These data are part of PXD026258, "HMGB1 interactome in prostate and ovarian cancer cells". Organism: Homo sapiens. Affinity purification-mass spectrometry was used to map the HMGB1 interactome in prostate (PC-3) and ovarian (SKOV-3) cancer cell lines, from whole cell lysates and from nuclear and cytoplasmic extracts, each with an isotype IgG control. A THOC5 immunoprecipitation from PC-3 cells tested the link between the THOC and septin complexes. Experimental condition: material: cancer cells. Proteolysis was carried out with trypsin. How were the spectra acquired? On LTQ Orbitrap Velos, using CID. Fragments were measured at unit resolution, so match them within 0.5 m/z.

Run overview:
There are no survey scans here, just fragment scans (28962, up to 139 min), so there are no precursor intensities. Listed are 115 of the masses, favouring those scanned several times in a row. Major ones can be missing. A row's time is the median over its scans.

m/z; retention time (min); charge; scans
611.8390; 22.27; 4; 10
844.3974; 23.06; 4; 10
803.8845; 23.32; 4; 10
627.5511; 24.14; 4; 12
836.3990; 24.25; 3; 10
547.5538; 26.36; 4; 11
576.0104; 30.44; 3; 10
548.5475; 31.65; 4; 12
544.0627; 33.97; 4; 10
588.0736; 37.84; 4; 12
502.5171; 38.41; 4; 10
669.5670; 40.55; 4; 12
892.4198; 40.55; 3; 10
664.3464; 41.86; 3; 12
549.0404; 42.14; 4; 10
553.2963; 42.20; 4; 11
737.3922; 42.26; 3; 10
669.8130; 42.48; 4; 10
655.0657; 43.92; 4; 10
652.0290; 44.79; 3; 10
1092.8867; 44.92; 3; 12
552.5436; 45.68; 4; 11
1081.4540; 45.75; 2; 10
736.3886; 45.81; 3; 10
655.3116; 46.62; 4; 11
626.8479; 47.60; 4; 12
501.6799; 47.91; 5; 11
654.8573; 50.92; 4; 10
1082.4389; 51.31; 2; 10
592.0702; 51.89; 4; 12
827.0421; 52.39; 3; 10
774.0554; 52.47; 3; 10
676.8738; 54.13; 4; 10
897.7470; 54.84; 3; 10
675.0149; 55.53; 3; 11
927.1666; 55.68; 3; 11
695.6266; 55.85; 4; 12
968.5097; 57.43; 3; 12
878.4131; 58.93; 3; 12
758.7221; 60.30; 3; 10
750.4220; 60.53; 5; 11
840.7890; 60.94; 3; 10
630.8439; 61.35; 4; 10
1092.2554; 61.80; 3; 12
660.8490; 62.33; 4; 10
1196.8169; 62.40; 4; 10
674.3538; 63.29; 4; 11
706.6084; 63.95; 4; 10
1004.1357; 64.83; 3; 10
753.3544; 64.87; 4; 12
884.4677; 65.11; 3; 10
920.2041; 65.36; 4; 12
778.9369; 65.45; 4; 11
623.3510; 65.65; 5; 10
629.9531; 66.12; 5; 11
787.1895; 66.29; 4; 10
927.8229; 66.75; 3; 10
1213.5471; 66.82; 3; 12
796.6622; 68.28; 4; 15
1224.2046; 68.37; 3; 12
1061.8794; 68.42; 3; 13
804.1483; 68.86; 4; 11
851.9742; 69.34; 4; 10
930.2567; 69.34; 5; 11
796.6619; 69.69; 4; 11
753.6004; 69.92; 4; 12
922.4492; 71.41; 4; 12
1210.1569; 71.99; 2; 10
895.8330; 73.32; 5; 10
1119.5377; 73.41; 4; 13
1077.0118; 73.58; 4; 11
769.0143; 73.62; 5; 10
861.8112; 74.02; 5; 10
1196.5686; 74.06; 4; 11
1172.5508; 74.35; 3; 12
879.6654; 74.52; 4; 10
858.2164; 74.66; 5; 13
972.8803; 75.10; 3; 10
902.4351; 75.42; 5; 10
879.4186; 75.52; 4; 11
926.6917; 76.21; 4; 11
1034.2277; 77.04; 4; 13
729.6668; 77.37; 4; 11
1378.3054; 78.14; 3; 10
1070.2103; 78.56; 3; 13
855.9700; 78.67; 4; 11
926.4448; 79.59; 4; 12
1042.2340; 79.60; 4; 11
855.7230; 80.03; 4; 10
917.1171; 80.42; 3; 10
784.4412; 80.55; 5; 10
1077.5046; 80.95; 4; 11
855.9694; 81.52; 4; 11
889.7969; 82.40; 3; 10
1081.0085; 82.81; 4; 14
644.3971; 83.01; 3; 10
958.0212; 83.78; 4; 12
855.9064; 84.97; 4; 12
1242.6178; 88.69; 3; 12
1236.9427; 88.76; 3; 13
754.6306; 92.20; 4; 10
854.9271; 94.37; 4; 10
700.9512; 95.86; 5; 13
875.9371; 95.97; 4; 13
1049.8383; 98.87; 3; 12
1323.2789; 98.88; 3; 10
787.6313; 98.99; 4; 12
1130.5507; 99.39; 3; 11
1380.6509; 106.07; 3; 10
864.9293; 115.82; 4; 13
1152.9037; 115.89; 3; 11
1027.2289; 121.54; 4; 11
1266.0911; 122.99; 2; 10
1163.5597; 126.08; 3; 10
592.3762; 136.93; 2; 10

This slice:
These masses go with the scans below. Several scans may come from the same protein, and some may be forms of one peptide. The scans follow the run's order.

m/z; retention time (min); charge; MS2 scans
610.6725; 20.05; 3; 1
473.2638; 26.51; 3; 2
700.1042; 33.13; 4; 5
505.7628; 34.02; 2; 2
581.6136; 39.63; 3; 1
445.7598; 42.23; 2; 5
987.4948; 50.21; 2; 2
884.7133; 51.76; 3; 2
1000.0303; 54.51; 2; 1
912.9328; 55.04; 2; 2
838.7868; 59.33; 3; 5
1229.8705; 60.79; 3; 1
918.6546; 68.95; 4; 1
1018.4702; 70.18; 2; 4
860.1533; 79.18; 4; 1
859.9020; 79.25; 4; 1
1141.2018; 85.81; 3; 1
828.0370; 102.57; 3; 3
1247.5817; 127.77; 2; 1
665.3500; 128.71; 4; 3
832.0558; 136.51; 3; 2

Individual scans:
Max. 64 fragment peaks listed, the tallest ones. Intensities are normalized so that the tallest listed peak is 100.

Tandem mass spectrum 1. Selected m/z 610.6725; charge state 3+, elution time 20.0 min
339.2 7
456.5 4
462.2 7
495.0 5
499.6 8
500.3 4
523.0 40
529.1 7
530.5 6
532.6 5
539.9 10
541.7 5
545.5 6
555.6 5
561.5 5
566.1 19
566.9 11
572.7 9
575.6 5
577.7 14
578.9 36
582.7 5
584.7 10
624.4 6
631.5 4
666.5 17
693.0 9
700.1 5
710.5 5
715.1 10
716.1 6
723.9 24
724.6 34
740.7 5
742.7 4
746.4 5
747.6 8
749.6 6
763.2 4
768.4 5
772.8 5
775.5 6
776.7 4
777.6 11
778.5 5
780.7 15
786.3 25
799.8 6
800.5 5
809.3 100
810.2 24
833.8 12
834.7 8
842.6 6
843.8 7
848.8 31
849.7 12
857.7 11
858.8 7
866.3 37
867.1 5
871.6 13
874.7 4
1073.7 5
Possible sequences:
1) VNGLDESKIKDKNELK (99%)
Annotated peaks: {"631.5": "y5", "746.4": "y6 +D", "874.7": "y7 +K", "666.5": "y11^2+", "723.9": "y12^2+ +D", "780.7": "y13^2+ +L", "809.3": "y14^2+ +G", "539.9": "y14^3+", "866.3": "y15^2+ +N", "577.7": "y15^3+", "786.3": "b14^2+", "842.6": "b15^2+ +L", "715.1": "y12-18^2+ or b7"}

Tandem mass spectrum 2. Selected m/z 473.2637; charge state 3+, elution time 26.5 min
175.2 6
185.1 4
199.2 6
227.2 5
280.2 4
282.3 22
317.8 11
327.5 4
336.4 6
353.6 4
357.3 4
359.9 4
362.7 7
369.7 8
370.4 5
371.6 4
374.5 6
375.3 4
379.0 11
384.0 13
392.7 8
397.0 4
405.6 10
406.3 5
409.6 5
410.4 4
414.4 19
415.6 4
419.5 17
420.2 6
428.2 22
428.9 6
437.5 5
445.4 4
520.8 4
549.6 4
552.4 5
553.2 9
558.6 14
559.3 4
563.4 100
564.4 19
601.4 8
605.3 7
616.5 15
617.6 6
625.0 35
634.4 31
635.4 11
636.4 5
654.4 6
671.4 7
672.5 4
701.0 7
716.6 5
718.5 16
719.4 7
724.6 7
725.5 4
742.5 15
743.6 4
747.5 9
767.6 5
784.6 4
Possible sequences:
1) NLSKVELAEICAK (90%)
Annotated peaks: {"563.4": "y5", "282.3": "y5^2+", "634.4": "y6 +A", "317.8": "y6^2+", "747.5": "y7 +L", "552.4": "y10^2+ +KVE", "671.4": "b6", "784.6": "b7 +L", "392.7": "b7^2+", "428.2": "b8^2+ +A", "384.0": "b7-18^2+", "419.5": "b8-18^2+", "564.4": "y5 isotope", "635.4": "y6 isotope", "672.5": "b6 isotope"}

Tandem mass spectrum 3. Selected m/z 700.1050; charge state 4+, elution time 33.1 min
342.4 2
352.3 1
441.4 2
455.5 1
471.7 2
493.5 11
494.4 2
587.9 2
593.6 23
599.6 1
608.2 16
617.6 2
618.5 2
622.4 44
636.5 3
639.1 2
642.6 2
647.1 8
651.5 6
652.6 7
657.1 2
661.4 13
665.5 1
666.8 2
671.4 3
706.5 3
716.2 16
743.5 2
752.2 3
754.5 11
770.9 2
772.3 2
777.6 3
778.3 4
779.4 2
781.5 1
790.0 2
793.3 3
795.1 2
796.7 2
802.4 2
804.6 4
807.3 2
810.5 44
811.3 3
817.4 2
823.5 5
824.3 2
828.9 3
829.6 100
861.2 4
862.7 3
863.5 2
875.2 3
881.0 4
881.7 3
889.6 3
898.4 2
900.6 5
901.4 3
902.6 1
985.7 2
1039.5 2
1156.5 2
Possible sequences:
1) TLRDIETFYNTSIEEMPLNVADLI (60%)
2) anything else (40%)
Annotated peaks: {"829.6": "b7"}

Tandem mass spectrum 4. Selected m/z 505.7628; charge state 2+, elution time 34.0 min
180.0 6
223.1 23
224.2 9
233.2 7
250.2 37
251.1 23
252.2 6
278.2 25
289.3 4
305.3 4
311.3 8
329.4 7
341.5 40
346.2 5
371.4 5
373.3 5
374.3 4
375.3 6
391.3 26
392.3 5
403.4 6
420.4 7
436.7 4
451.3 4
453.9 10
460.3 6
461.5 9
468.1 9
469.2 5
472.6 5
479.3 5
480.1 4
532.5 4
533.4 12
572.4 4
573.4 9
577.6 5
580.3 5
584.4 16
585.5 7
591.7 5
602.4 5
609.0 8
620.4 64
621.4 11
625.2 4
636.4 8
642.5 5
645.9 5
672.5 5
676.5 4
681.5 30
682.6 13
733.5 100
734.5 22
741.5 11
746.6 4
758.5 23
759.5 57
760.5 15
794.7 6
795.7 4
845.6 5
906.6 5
Possible sequences:
1) NYLSLDSAK (99%)
Annotated peaks: {"305.3": "y3 +SAK", "420.4": "y4 +D", "533.4": "y5 +L", "620.4": "y6 +S", "733.5": "y7 +L", "278.2": "b2 +NY", "391.3": "b3 +L", "602.4": "y6-18", "373.3": "b3-18", "460.3": "b4-18", "573.4": "b5-18", "250.2": "a2", "392.3": "b3 isotope", "621.4": "y6 isotope", "734.5": "y7 isotope"}

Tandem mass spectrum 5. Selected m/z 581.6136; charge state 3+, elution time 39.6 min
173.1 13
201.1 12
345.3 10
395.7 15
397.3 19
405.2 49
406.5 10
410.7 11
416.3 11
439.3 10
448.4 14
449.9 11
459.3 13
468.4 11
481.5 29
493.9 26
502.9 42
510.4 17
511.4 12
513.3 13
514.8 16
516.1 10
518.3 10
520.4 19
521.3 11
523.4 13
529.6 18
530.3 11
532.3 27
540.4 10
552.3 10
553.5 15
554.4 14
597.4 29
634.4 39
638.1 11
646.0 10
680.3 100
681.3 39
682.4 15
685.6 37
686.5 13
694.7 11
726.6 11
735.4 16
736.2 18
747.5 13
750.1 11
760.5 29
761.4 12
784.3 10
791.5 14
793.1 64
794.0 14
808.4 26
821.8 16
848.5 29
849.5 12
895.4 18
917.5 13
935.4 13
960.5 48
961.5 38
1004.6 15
Possible sequences:
1) TGDGKILYSQCGDVMR (90%)
Annotated peaks: {"405.2": "y3 +VMR", "520.4": "y4 +D", "680.3": "y6 +CG", "808.4": "y7 +Q", "895.4": "y8 +S", "448.4": "y8^2+", "735.4": "y13^2+", "793.1": "y14^2+ +D", "821.8": "y15^2+ +G", "459.3": "b5", "685.6": "b7 +IL", "848.5": "b8 +Y", "468.4": "b9^2+ +S", "532.3": "b10^2+ +Q", "681.3": "y6 isotope", "686.5": "b7 isotope", "849.5": "b8 isotope"}

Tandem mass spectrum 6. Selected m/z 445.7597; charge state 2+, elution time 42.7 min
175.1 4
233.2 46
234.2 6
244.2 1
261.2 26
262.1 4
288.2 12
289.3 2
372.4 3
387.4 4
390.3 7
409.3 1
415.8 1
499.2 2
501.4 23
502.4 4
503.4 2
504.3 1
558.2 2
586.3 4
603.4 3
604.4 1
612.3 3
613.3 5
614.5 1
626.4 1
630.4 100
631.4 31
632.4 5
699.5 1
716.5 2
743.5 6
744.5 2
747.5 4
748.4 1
Possible sequences:
1) M(+15.99)LKIQNK (80%)
2) FLAEAAIR (5%)
3) anything else (15%)
Annotated peaks for the first candidate: {"630.4": "y5", "743.5": "y6 +L", "233.2": "a2", "261.2": "b2 or y2", "631.4": "y5 isotope"}

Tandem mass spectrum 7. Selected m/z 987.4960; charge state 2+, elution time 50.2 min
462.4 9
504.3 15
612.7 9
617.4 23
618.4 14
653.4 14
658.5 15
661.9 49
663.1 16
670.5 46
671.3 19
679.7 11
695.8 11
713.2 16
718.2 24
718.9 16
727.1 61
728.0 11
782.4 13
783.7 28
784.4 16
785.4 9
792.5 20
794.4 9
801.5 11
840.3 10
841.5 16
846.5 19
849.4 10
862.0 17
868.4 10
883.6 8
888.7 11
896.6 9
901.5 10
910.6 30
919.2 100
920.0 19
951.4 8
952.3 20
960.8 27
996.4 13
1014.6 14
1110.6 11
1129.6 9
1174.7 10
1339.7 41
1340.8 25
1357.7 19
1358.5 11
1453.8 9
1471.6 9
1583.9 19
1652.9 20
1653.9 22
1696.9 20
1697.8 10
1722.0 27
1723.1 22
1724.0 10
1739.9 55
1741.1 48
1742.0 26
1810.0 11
Possible sequences:
1) HPSYNSNTLNNDIMLIK (99%)
Annotated peaks: {"504.3": "y4", "617.4": "y5 +I", "846.5": "y7 +ND", "960.8": "y8 +N", "1174.7": "y10 +TL", "1652.9": "y14", "1739.9": "y15 +S", "919.2": "y16^2+ +P", "901.5": "b8", "1014.6": "b9 +L", "1357.7": "b12 +NND", "801.5": "b14^2+ +IM", "1722.0": "y15-18", "782.4": "b7-18", "883.6": "b8-18", "996.4": "b9-18", "1110.6": "b10-18", "1339.7": "b12-18", "670.5": "b12-18^2+", "1453.8": "b13-17", "727.1": "b13-18^2+", "1696.9": "b15-18", "1810.0": "b16-18", "658.5": "a6", "1340.8": "b12-18 isotope", "1358.5": "b12 isotope", "1653.9": "y14 isotope", "1723.1": "y15-18 isotope", "1741.1": "y15 isotope"}

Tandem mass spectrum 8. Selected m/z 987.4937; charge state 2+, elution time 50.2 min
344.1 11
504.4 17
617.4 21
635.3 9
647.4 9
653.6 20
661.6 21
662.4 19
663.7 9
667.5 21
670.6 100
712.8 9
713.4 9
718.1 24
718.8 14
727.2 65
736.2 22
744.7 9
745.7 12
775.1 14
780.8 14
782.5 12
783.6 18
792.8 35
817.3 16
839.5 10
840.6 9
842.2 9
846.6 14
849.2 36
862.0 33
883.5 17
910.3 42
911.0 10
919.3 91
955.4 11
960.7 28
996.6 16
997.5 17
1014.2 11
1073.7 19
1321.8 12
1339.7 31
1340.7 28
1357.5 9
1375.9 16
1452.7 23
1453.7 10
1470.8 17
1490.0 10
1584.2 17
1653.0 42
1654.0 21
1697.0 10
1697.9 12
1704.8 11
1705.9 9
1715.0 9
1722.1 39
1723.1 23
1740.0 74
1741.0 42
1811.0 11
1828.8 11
Same precursor as scan 7 and at about the same time. Recurring here: that scan's y4, y5, y7, y8, y14, y15 and y16^2+.
Possible sequences:
1) HPSYNSNTLNNDIMLIK (99%)
Annotated peaks: {"504.4": "y4", "617.4": "y5 +I", "846.6": "y7 +ND", "960.7": "y8 +N", "1073.7": "y9 +L", "1375.9": "y12 +SNT", "1490.0": "y13 +N", "745.7": "y13^2+", "1653.0": "y14 +Y", "1740.0": "y15 +S", "919.3": "y16^2+ +P", "1470.8": "b13", "1715.0": "b15 +ML", "910.3": "y16-18^2+", "782.5": "b7-18", "783.6": "b7-17", "883.5": "b8-18", "996.6": "b9-18", "997.5": "b9-17", "1339.7": "b12-18", "1452.7": "b13-18", "1697.0": "b15-18", "1697.9": "b15-17", "1811.0": "b16-17", "1654.0": "y14 isotope", "1741.0": "y15 isotope"}

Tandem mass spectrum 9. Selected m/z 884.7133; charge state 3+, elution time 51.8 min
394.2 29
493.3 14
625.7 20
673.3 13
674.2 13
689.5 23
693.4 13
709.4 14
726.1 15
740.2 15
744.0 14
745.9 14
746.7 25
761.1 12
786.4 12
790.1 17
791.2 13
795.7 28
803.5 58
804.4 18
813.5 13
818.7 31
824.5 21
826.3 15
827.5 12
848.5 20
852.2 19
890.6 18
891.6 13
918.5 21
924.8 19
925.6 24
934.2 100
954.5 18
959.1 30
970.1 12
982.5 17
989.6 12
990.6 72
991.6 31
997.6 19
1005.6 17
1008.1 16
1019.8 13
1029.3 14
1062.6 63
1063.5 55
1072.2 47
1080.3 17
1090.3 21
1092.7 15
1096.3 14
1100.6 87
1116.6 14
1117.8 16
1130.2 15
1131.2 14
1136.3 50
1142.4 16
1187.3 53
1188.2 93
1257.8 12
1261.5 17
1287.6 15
Possible sequences:
1) MFCAGYLEGGKDSCQGDSGGPVVCSGK (90%)
Annotated peaks: {"394.2": "y4", "493.3": "y5 +V", "689.5": "y7 +PV", "803.5": "y9 +GG", "890.6": "y10 +S", "1005.6": "y11 +D", "1062.6": "y12 +G", "934.2": "y20^2+", "990.6": "y21^2+ +L", "1072.2": "y22^2+ +Y", "1100.6": "y23^2+ +G", "1136.3": "y24^2+ +A", "1187.3": "y25^2+ +C", "673.3": "b6", "786.4": "b7 +L", "824.5": "b16^2+", "982.5": "b20^2+", "1130.2": "b23^2+ +PVV", "804.4": "y9 isotope", "891.6": "y10 isotope"}

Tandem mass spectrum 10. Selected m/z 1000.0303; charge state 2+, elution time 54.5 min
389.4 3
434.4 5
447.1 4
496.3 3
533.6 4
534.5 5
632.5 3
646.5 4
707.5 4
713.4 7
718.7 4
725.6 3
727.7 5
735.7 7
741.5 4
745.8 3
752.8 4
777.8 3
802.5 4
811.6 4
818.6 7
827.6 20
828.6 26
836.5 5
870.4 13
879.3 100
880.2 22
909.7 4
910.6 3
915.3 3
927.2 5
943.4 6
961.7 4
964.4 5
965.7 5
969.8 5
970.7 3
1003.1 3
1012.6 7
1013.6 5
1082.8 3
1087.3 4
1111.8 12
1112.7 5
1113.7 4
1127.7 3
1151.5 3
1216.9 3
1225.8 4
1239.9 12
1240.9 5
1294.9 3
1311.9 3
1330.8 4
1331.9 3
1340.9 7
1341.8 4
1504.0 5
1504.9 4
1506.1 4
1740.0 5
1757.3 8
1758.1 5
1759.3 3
Possible sequences:
1) NKPGVYTKVCNYVSWIK (90%)
Annotated peaks: {"533.6": "y4", "632.5": "y5 +V", "909.7": "y7 +NY", "1012.6": "y8 +C", "1111.8": "y9 +V", "1239.9": "y10 +K", "1340.9": "y11 +T", "1504.0": "y12 +Y", "1757.3": "y15 +PGV", "879.3": "y15^2+", "1740.0": "b15", "969.8": "b9-18", "870.4": "y15-18^2+ or b15^2+", "1013.6": "y8 isotope", "1112.7": "y9 isotope", "1240.9": "y10 isotope", "1341.8": "y11 isotope", "1504.9": "y12 isotope"}

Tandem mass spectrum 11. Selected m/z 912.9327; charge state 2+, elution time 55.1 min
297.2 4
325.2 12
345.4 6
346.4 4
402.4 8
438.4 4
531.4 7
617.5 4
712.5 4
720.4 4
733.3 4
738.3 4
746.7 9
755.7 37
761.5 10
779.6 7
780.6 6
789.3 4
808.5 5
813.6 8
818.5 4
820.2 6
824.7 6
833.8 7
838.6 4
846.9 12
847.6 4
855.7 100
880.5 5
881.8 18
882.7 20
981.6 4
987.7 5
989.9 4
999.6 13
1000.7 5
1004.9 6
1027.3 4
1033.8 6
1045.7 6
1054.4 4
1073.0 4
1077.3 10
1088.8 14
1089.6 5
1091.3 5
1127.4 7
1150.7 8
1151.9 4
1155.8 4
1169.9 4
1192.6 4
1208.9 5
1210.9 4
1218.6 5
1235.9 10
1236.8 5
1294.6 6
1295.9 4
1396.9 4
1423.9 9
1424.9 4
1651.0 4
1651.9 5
Possible sequences:
1) DAEAWFTSRTEELNR (99%)
Annotated peaks: {"402.4": "y3 +LNR", "531.4": "y4 +E", "761.5": "y6 +TE", "1004.9": "y8 +SR", "755.7": "y12^2+", "820.2": "y13^2+ +E", "855.7": "y14^2+ +A", "720.4": "b6", "1294.6": "b11", "1423.9": "b12 +E", "1651.0": "b14 +LN", "987.7": "y8-17", "1088.8": "y9-17", "1235.9": "y10-17", "746.7": "y12-18^2+", "846.9": "y14-18^2+", "880.5": "a8", "1089.6": "y9-17 isotope", "1236.8": "y10-17 isotope", "1424.9": "b12 isotope", "1651.9": "b14 isotope"}

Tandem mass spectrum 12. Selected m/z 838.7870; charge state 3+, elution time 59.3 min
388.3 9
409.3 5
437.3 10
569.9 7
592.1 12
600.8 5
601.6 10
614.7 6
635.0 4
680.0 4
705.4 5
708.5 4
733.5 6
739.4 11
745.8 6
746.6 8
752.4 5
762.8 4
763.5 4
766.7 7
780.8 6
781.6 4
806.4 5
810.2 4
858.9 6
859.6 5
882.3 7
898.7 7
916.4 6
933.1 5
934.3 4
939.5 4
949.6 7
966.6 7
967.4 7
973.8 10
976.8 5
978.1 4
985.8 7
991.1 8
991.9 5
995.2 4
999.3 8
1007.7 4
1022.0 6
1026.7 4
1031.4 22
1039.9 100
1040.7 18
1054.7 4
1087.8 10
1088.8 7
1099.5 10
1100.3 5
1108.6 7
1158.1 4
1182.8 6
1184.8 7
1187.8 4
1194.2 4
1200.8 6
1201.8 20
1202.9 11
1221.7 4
Possible sequences:
1) SIVHPSYNSNTLNNDIMLIKLK (99%)
Annotated peaks: {"388.3": "y3 +KLK", "614.7": "y5 +LI", "973.8": "y8 +DIM", "1087.8": "y9 +N", "1201.8": "y10 +N", "991.1": "y17^2+", "1039.9": "y18^2+ +P", "739.4": "y19^3+ +H", "437.3": "b4", "1099.5": "b10", "1200.8": "b11 +T", "1007.7": "b18^2+", "592.1": "b11-18^2+", "1088.8": "y9 isotope", "1202.9": "y10 isotope"}

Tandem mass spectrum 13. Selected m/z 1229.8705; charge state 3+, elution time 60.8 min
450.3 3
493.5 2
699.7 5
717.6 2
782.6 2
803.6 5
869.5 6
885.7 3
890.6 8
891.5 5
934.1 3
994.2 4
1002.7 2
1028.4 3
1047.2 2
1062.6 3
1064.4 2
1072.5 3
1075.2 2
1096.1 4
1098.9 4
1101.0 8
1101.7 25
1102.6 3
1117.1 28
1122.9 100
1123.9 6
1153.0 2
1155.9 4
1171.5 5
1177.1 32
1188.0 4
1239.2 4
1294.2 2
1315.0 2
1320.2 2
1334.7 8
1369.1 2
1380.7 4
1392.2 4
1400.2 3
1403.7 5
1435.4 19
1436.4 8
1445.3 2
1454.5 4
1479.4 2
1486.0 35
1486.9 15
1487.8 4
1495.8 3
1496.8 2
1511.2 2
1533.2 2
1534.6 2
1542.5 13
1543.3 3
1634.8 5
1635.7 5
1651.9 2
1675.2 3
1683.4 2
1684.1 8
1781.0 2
Possible sequences:
1) SAYPGQITSNM[+15.9949]FCAGYLEGGKDSCQGDSGGPVVCSGK at M+1 (55%)
2) SAYPGQITSNM[+15.9949]FCAGYLEGGKDSCQ[+0.9840]GDSGGPVVCSGK (20%)
3) anything else (25%)
Annotated peaks for the first candidate: {"890.6": "y10", "1062.6": "y12 +GD", "1380.7": "y15 +SCQ", "1495.8": "y16 +D", "869.5": "y19^2+ +GGK", "934.1": "y20^2+ +E", "1334.7": "y27^2+", "1435.4": "y29^2+ +SN", "1486.0": "y30^2+ +T", "1542.5": "y31^2+ +I", "1634.8": "y33^2+ +GQ", "1683.4": "y34^2+ +P", "1122.9": "y34^3+", "1177.1": "y35^3+ +Y", "891.5": "y10 isotope", "1496.8": "y16 isotope"}

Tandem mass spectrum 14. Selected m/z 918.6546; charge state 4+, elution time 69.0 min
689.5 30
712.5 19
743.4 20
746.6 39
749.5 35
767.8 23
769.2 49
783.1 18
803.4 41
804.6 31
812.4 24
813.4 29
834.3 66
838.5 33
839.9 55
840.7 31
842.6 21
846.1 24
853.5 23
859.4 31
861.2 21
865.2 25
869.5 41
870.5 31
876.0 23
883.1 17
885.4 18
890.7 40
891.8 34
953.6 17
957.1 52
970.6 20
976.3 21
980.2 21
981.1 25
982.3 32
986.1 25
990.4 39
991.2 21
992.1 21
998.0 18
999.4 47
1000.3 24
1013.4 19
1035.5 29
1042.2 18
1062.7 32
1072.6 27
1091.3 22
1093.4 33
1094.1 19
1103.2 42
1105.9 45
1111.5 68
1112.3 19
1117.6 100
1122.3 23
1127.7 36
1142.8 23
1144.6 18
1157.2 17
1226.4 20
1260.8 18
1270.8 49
Possible sequences:
1) SAYPGQITSNMFCAGYLEGGKDSCQGDSGGPVVCSGK at M+1 (50%)
2) SAYPGQITSN[+0.9840]MFCAGYLEGGKDSCQGDSGGPVVCSGK (10%)
3) SAYPGQ[+0.9840]ITSNMFCAGYLEGGKDSCQGDSGGPVVCSGK (10%)
4) anything else (30%)
Annotated peaks for the first candidate: {"689.5": "y7", "746.6": "y8 +G", "803.4": "y9 +G", "890.7": "y10 +S", "1062.7": "y12 +GD", "869.5": "y19^2+", "1117.6": "y34^3+"}

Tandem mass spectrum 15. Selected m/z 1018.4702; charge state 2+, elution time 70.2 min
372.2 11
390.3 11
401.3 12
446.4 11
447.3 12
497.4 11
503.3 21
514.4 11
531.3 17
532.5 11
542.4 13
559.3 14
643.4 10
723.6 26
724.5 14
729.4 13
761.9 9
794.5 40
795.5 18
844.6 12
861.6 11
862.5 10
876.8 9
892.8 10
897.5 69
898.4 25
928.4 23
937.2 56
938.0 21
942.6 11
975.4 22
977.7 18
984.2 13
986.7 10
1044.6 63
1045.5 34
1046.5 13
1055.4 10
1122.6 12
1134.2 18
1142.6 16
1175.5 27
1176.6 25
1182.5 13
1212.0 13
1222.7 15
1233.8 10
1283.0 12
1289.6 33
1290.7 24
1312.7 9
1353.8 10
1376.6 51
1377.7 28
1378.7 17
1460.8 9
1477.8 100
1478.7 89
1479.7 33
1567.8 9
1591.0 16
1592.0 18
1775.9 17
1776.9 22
Possible sequences:
1) YPGQITSNMFCAGYLEGGK (90%)
Annotated peaks: {"390.3": "y4", "503.3": "y5 +L", "723.6": "y7 +GY", "794.5": "y8 +A", "897.5": "y9 +C", "1044.6": "y10 +F", "1175.5": "y11 +M", "1289.6": "y12 +N", "1376.6": "y13 +S", "1477.8": "y14 +T", "1775.9": "y17 +GQI", "937.2": "y18^2+ +P", "446.4": "b4", "559.3": "b5 +I", "861.6": "b8 +TSN", "372.2": "y4-18", "542.4": "b5-17", "643.4": "b6-17", "729.4": "b7-18", "844.6": "b8-17", "1122.6": "b10-17", "531.3": "a5", "724.5": "y7 isotope", "795.5": "y8 isotope", "898.4": "y9 isotope", "1045.5": "y10 isotope", "1176.6": "y11 isotope", "1290.7": "y12 isotope", "1377.7": "y13 isotope", "1478.7": "y14 isotope", "1776.9": "y17 isotope"}

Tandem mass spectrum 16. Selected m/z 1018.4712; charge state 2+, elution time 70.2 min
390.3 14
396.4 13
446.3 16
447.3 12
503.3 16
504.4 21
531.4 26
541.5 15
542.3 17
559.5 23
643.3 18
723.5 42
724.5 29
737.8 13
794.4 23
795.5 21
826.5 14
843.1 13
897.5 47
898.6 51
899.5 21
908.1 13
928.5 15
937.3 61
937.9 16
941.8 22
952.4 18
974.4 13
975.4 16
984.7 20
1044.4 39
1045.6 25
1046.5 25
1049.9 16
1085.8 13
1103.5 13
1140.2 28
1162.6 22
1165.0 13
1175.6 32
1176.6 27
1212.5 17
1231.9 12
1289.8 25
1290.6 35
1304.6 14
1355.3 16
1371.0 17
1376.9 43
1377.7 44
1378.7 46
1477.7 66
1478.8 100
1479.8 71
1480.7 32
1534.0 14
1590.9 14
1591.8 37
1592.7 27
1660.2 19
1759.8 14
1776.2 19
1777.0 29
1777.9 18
The same precursor as scan 15 and at about the same time. Shared peaks include scan 15's y8, y9, y10, y11, y12, y13, y14 and y18^2+.
Possible sequences:
1) YPGQITSNMFCAGYLEGGK (90%)
Annotated peaks: {"390.3": "y4", "503.3": "y5 +L", "723.5": "y7 +GY", "794.4": "y8 +A", "897.5": "y9 +C", "1044.4": "y10 +F", "1175.6": "y11 +M", "1289.8": "y12 +N", "1376.9": "y13 +S", "1477.7": "y14 +T", "1590.9": "y15 +I", "937.3": "y18^2+ +PGQ", "446.3": "b4", "559.5": "b5 +I", "1534.0": "b14", "541.5": "b5-18", "542.3": "b5-17", "643.3": "b6-17", "975.4": "b9-17", "531.4": "a5", "1776.2": "y17 or b16", "1045.6": "y10 isotope", "1176.6": "y11 isotope", "1377.7": "y13 isotope"}

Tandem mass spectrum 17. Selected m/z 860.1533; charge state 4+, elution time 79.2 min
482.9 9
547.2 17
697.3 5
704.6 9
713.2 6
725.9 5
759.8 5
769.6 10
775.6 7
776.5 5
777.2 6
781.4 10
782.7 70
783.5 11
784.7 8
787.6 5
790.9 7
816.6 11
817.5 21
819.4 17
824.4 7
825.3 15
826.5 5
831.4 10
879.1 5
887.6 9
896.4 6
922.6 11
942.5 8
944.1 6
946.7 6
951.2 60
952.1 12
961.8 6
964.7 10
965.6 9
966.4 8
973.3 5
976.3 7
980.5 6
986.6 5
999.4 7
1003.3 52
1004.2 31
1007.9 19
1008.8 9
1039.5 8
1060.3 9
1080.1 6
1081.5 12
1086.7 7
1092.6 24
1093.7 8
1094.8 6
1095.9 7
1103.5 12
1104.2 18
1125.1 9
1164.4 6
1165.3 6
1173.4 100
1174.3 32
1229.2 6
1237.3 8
Possible sequences:
1) FRCPEALFQPSFLGM[+15.9949]ESCGIHETTFN[+0.9840]SIMK (55%)
2) anything else (45%)
Annotated peaks: {"942.5": "y8", "951.2": "y17^2+", "1007.9": "y18^2+ +L", "1081.5": "y19^2+ +F", "1125.1": "y20^2+ +S", "1173.4": "y21^2+ +P", "704.6": "b6", "817.5": "b7 +L", "964.7": "b8 +F", "482.9": "b8^2+", "1092.6": "b9 +Q", "547.2": "b9^2+", "946.7": "b8-18", "1093.7": "b9 isotope"}

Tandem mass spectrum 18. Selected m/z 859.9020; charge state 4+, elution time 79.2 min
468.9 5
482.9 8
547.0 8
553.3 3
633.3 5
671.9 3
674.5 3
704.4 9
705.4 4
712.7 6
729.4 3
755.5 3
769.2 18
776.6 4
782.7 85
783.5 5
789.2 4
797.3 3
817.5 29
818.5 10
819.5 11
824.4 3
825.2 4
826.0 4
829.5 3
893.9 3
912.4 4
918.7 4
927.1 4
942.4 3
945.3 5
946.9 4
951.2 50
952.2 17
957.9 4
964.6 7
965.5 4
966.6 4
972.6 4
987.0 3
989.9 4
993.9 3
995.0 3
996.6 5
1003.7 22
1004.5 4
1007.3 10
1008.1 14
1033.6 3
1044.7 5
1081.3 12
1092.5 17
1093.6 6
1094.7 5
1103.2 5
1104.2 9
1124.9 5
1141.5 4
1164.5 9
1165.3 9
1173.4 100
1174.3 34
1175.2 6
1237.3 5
Possible sequences:
1) FRCPEALFQPSFLGMESCGIHETTFNSIM[+15.9949]K (75%)
2) FRCPEALFQPSFLGM[+15.9949]ESCGIHETTFNSIMK (10%)
Annotated peaks for the first candidate: {"755.5": "y6", "951.2": "y17^2+", "1007.3": "y18^2+ +L", "1081.3": "y19^2+ +F", "1173.4": "y21^2+ +PS", "782.7": "y21^3+", "1237.3": "y22^2+ +Q", "633.3": "b5", "704.4": "b6 +A", "817.5": "b7 +L", "964.6": "b8 +F", "482.9": "b8^2+", "1092.5": "b9 +Q", "547.0": "b9^2+", "769.2": "b13^2+", "705.4": "b6 isotope", "818.5": "b7 isotope", "965.5": "b8 isotope", "1093.6": "b9 isotope"}

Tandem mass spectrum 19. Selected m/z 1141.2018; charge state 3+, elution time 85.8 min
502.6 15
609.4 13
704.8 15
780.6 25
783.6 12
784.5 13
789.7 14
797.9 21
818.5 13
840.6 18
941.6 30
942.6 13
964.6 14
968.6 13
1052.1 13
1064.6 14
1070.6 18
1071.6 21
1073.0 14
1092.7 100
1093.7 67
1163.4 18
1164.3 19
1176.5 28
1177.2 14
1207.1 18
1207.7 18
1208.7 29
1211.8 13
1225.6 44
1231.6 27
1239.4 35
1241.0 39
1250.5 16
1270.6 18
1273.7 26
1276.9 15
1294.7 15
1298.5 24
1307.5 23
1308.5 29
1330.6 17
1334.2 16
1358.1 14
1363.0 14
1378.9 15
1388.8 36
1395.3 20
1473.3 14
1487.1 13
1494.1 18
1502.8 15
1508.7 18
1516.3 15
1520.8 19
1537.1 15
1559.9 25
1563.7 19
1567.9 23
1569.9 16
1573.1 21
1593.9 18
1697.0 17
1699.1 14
Possible sequences:
1) FRCPEALFQ[+0.9840]PSFLGMESCGIHETTFNSIMK (55%)
2) anything else (45%)
Annotated peaks: {"840.6": "y7", "941.6": "y8 +T", "1070.6": "y9 +E", "1207.7": "y10 +H", "1567.9": "y14", "784.5": "y14^2+", "1697.0": "y15 +E", "1073.0": "y19^2+", "1395.3": "y25^2+", "1559.9": "y28^2+ +CPE", "964.6": "b8", "1176.5": "b21^2+", "1241.0": "b22^2+ +E", "1516.3": "b27^2+", "1573.1": "b28^2+ +I", "1520.8": "b13-17", "942.6": "y8 isotope"}

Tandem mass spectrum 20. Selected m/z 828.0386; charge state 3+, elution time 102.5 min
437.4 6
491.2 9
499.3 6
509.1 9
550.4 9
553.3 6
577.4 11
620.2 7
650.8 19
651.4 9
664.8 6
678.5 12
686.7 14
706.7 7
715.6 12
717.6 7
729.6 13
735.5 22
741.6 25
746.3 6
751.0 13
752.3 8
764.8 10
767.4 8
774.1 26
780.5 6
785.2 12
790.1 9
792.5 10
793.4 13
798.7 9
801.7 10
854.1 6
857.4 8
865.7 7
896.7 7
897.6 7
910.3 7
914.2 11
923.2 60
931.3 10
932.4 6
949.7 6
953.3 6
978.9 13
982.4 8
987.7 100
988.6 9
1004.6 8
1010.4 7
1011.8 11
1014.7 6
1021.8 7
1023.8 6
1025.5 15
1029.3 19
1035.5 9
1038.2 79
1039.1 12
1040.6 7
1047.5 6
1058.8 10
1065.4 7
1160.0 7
Possible sequences:
1) [+42.0106]-CDFTEDQTAEFKEAFQLFDR (90%)
Annotated peaks: {"437.4": "y3 +FDR", "550.4": "y4 +L", "678.5": "y5 +Q", "896.7": "y7 +AF", "1025.5": "y8 +E", "650.8": "y10^2+ +FK", "715.6": "y11^2+ +E", "751.0": "y12^2+ +A", "801.7": "y13^2+ +T", "865.7": "y14^2+ +Q", "923.2": "y15^2+ +D", "987.7": "y16^2+ +E", "1038.2": "y17^2+ +T", "741.6": "y18^3+ +F", "509.1": "b4", "982.4": "b8", "729.6": "b12^2+", "491.2": "b4-18", "620.2": "b5-18", "577.4": "y9^2+ or y14^3+"}

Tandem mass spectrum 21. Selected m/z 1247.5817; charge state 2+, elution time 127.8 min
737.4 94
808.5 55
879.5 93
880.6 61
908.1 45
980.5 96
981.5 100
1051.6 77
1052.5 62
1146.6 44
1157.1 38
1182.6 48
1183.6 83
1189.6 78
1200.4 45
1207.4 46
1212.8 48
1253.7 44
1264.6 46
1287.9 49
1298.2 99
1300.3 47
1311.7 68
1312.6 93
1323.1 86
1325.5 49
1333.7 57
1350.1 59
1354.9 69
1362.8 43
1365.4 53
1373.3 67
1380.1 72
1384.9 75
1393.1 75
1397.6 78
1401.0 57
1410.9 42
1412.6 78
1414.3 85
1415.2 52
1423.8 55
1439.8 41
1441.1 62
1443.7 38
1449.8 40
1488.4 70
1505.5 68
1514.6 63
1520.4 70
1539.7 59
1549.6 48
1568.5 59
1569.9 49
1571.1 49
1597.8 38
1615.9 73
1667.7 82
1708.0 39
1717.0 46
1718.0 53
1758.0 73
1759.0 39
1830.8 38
Possible sequences:
1) LCYVALDFEQ[+0.9840]EMATAASSSSLEK (30%)
2) LCYVALDFEQEMATAASSSSLEK at M+1 (25%)
3) anything else (45%)
Annotated peaks for the first candidate: {"737.4": "y7", "808.5": "y8 +A", "879.5": "y9 +A", "980.5": "y10 +T", "1051.6": "y11 +A", "1182.6": "y12 +M", "1311.7": "y13 +E", "1569.9": "y15 +EQ[+0.9840]", "1717.0": "y16 +F", "1183.6": "b10", "1312.6": "b11 +E", "1443.7": "b12 +M", "1514.6": "b13 +A", "1615.9": "b14 +T", "880.6": "y9 isotope", "1052.5": "y11 isotope", "1571.1": "y15 isotope", "1718.0": "y16 isotope"}

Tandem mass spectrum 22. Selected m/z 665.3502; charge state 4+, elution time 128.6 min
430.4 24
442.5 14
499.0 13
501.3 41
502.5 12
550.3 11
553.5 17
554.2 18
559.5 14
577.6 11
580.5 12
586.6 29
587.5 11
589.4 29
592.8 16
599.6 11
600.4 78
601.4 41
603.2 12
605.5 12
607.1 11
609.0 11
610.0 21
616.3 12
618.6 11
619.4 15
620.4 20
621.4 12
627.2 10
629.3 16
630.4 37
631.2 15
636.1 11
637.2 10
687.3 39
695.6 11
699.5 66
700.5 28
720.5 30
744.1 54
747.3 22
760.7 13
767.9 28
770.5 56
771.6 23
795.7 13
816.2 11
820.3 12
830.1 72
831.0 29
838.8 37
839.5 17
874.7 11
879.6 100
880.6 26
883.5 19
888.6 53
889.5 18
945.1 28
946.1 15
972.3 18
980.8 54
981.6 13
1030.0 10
Possible sequences:
1) NAMQIVGFM(+15.99)DHEAESVLAVVAAVLK (50%)
2) NAM(+15.99)QIVGFMDHEAESVLAVVAAVLK (40%)
Annotated peaks for the first candidate: {"430.4": "y4", "501.3": "y5 +A", "600.4": "y6 +V", "699.5": "y7 +V", "770.5": "y8 +A", "883.5": "y9 +L", "442.5": "y9^2+", "838.8": "b15^2+", "888.6": "b16^2+ +V", "945.1": "b17^2+ +L", "980.8": "b18^2+ +A", "1030.0": "b19^2+ +V", "629.3": "a6", "502.5": "y5 isotope", "601.4": "y6 isotope", "700.5": "y7 isotope", "771.6": "y8 isotope"}

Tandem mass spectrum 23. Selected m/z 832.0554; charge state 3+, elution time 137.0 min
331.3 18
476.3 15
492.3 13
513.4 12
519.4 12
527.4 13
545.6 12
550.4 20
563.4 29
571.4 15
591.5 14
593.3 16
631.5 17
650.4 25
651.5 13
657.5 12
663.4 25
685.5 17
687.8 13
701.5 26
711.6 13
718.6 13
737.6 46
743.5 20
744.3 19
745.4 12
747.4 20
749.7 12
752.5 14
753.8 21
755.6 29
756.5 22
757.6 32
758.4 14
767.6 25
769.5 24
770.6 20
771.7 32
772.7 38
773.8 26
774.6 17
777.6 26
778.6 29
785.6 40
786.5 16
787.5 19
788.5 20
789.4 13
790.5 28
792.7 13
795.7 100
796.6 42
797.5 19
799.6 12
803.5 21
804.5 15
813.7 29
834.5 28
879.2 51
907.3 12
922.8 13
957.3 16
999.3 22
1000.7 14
Possible sequences:
1) LCYVALDFEQ[+0.9840]EMATAASSSSLEK (45%)
2) LCYVALDFEQEMATAASSSSLEK at M+1 (10%)
3) anything else (45%)
Annotated peaks for the first candidate: {"476.3": "y4", "563.4": "y5 +S", "650.4": "y6 +S", "737.6": "y7 +S", "785.6": "y15^2+", "550.4": "b5", "663.4": "b6 +L", "778.6": "b7 +D", "790.5": "y8-18", "879.2": "b16^2+ or y9", "651.5": "y6 isotope"}

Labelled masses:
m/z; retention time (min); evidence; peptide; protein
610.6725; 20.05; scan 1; VNGLDESKIKDKNELK; MYO1B
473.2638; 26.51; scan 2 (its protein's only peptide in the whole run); NLSKVELAEICAK; GALK2 (rests on one peptide)
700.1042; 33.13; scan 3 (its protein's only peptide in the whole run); TLRDIETFYNTSIEEMPLNVADLI (uncertain); EIF4A1, if the peptide is right (rests on one peptide)
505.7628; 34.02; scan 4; NYLSLDSAK; MYO1B
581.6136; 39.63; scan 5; TGDGKILYSQCGDVMR; MYL6
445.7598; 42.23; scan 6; M(+15.99)LKIQNK (uncertain); HLTF, if the peptide is right
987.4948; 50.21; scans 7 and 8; HPSYNSNTLNNDIMLIK; PRSS1 of Bos taurus, a contaminant
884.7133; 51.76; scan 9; MFCAGYLEGGKDSCQGDSGGPVVCSGK; PRSS1 of Bos taurus, a contaminant
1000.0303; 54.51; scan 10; NKPGVYTKVCNYVSWIK; PRSS1 of Bos taurus, a contaminant
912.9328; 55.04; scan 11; DAEAWFTSRTEELNR; KRT19 (or a close relative)
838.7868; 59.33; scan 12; SIVHPSYNSNTLNNDIMLIKLK; PRSS1 of Bos taurus, a contaminant
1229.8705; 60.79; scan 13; SAYPGQITSNM[+15.9949]FCAGYLEGGKDSCQGDSGGPVVCSGK at M+1 (uncertain); PRSS1 of Bos taurus, a contaminant, if the peptide is right
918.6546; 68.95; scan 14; SAYPGQITSNMFCAGYLEGGKDSCQGDSGGPVVCSGK at M+1 (uncertain); PRSS1 of Bos taurus, a contaminant, if the peptide is right
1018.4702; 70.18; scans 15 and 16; YPGQITSNMFCAGYLEGGK; PRSS1 of Bos taurus, a contaminant
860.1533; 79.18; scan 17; FRCPEALFQPSFLGM[+15.9949]ESCGIHETTFN[+0.9840]SIMK (uncertain); ACTG1 (or a close relative), if the peptide is right
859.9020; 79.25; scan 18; FRCPEALFQPSFLGMESCGIHETTFNSIM[+15.9949]K (site uncertain); ACTG1 (or a close relative)
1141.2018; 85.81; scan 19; FRCPEALFQ[+0.9840]PSFLGMESCGIHETTFNSIMK (uncertain); ACTG1 (or a close relative), if the peptide is right
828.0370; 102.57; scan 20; [+42.0106]-CDFTEDQTAEFKEAFQLFDR; MYL6
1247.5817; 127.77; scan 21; LCYVALDFEQ[+0.9840]EMATAASSSSLEK (only a guess); ACTG1 (or a close relative), if the peptide is right
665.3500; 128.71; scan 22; NAMQIVGFM(+15.99)DHEAESVLAVVAAVLK (site uncertain); MYO1B
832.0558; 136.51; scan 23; LCYVALDFEQ[+0.9840]EMATAASSSSLEK (only a guess); ACTG1 (or a close relative), if the peptide is right

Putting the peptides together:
- Scans 1, 4 and 22: 3 peptides of Unconventional myosin-Ib (MYO1B, O43795). These scans cover residues 233-241, 256-280 and 292-307 of its 1136 residues.
- Scans 5 and 20: 2 peptides of Myosin light polypeptide 6 (MYL6, P60660). These scans cover residues 2-37 of its 151 residues.
- Scans 7, 8, 9, 10, 12, 15 and 16: 5 peptides of Serine protease 1 (PRSS1, P00760, Bos taurus), a common contaminant. These scans cover residues 93-114, 175-209 and 224-240 of its 246 residues. Scans 13 and 14 may belong here too.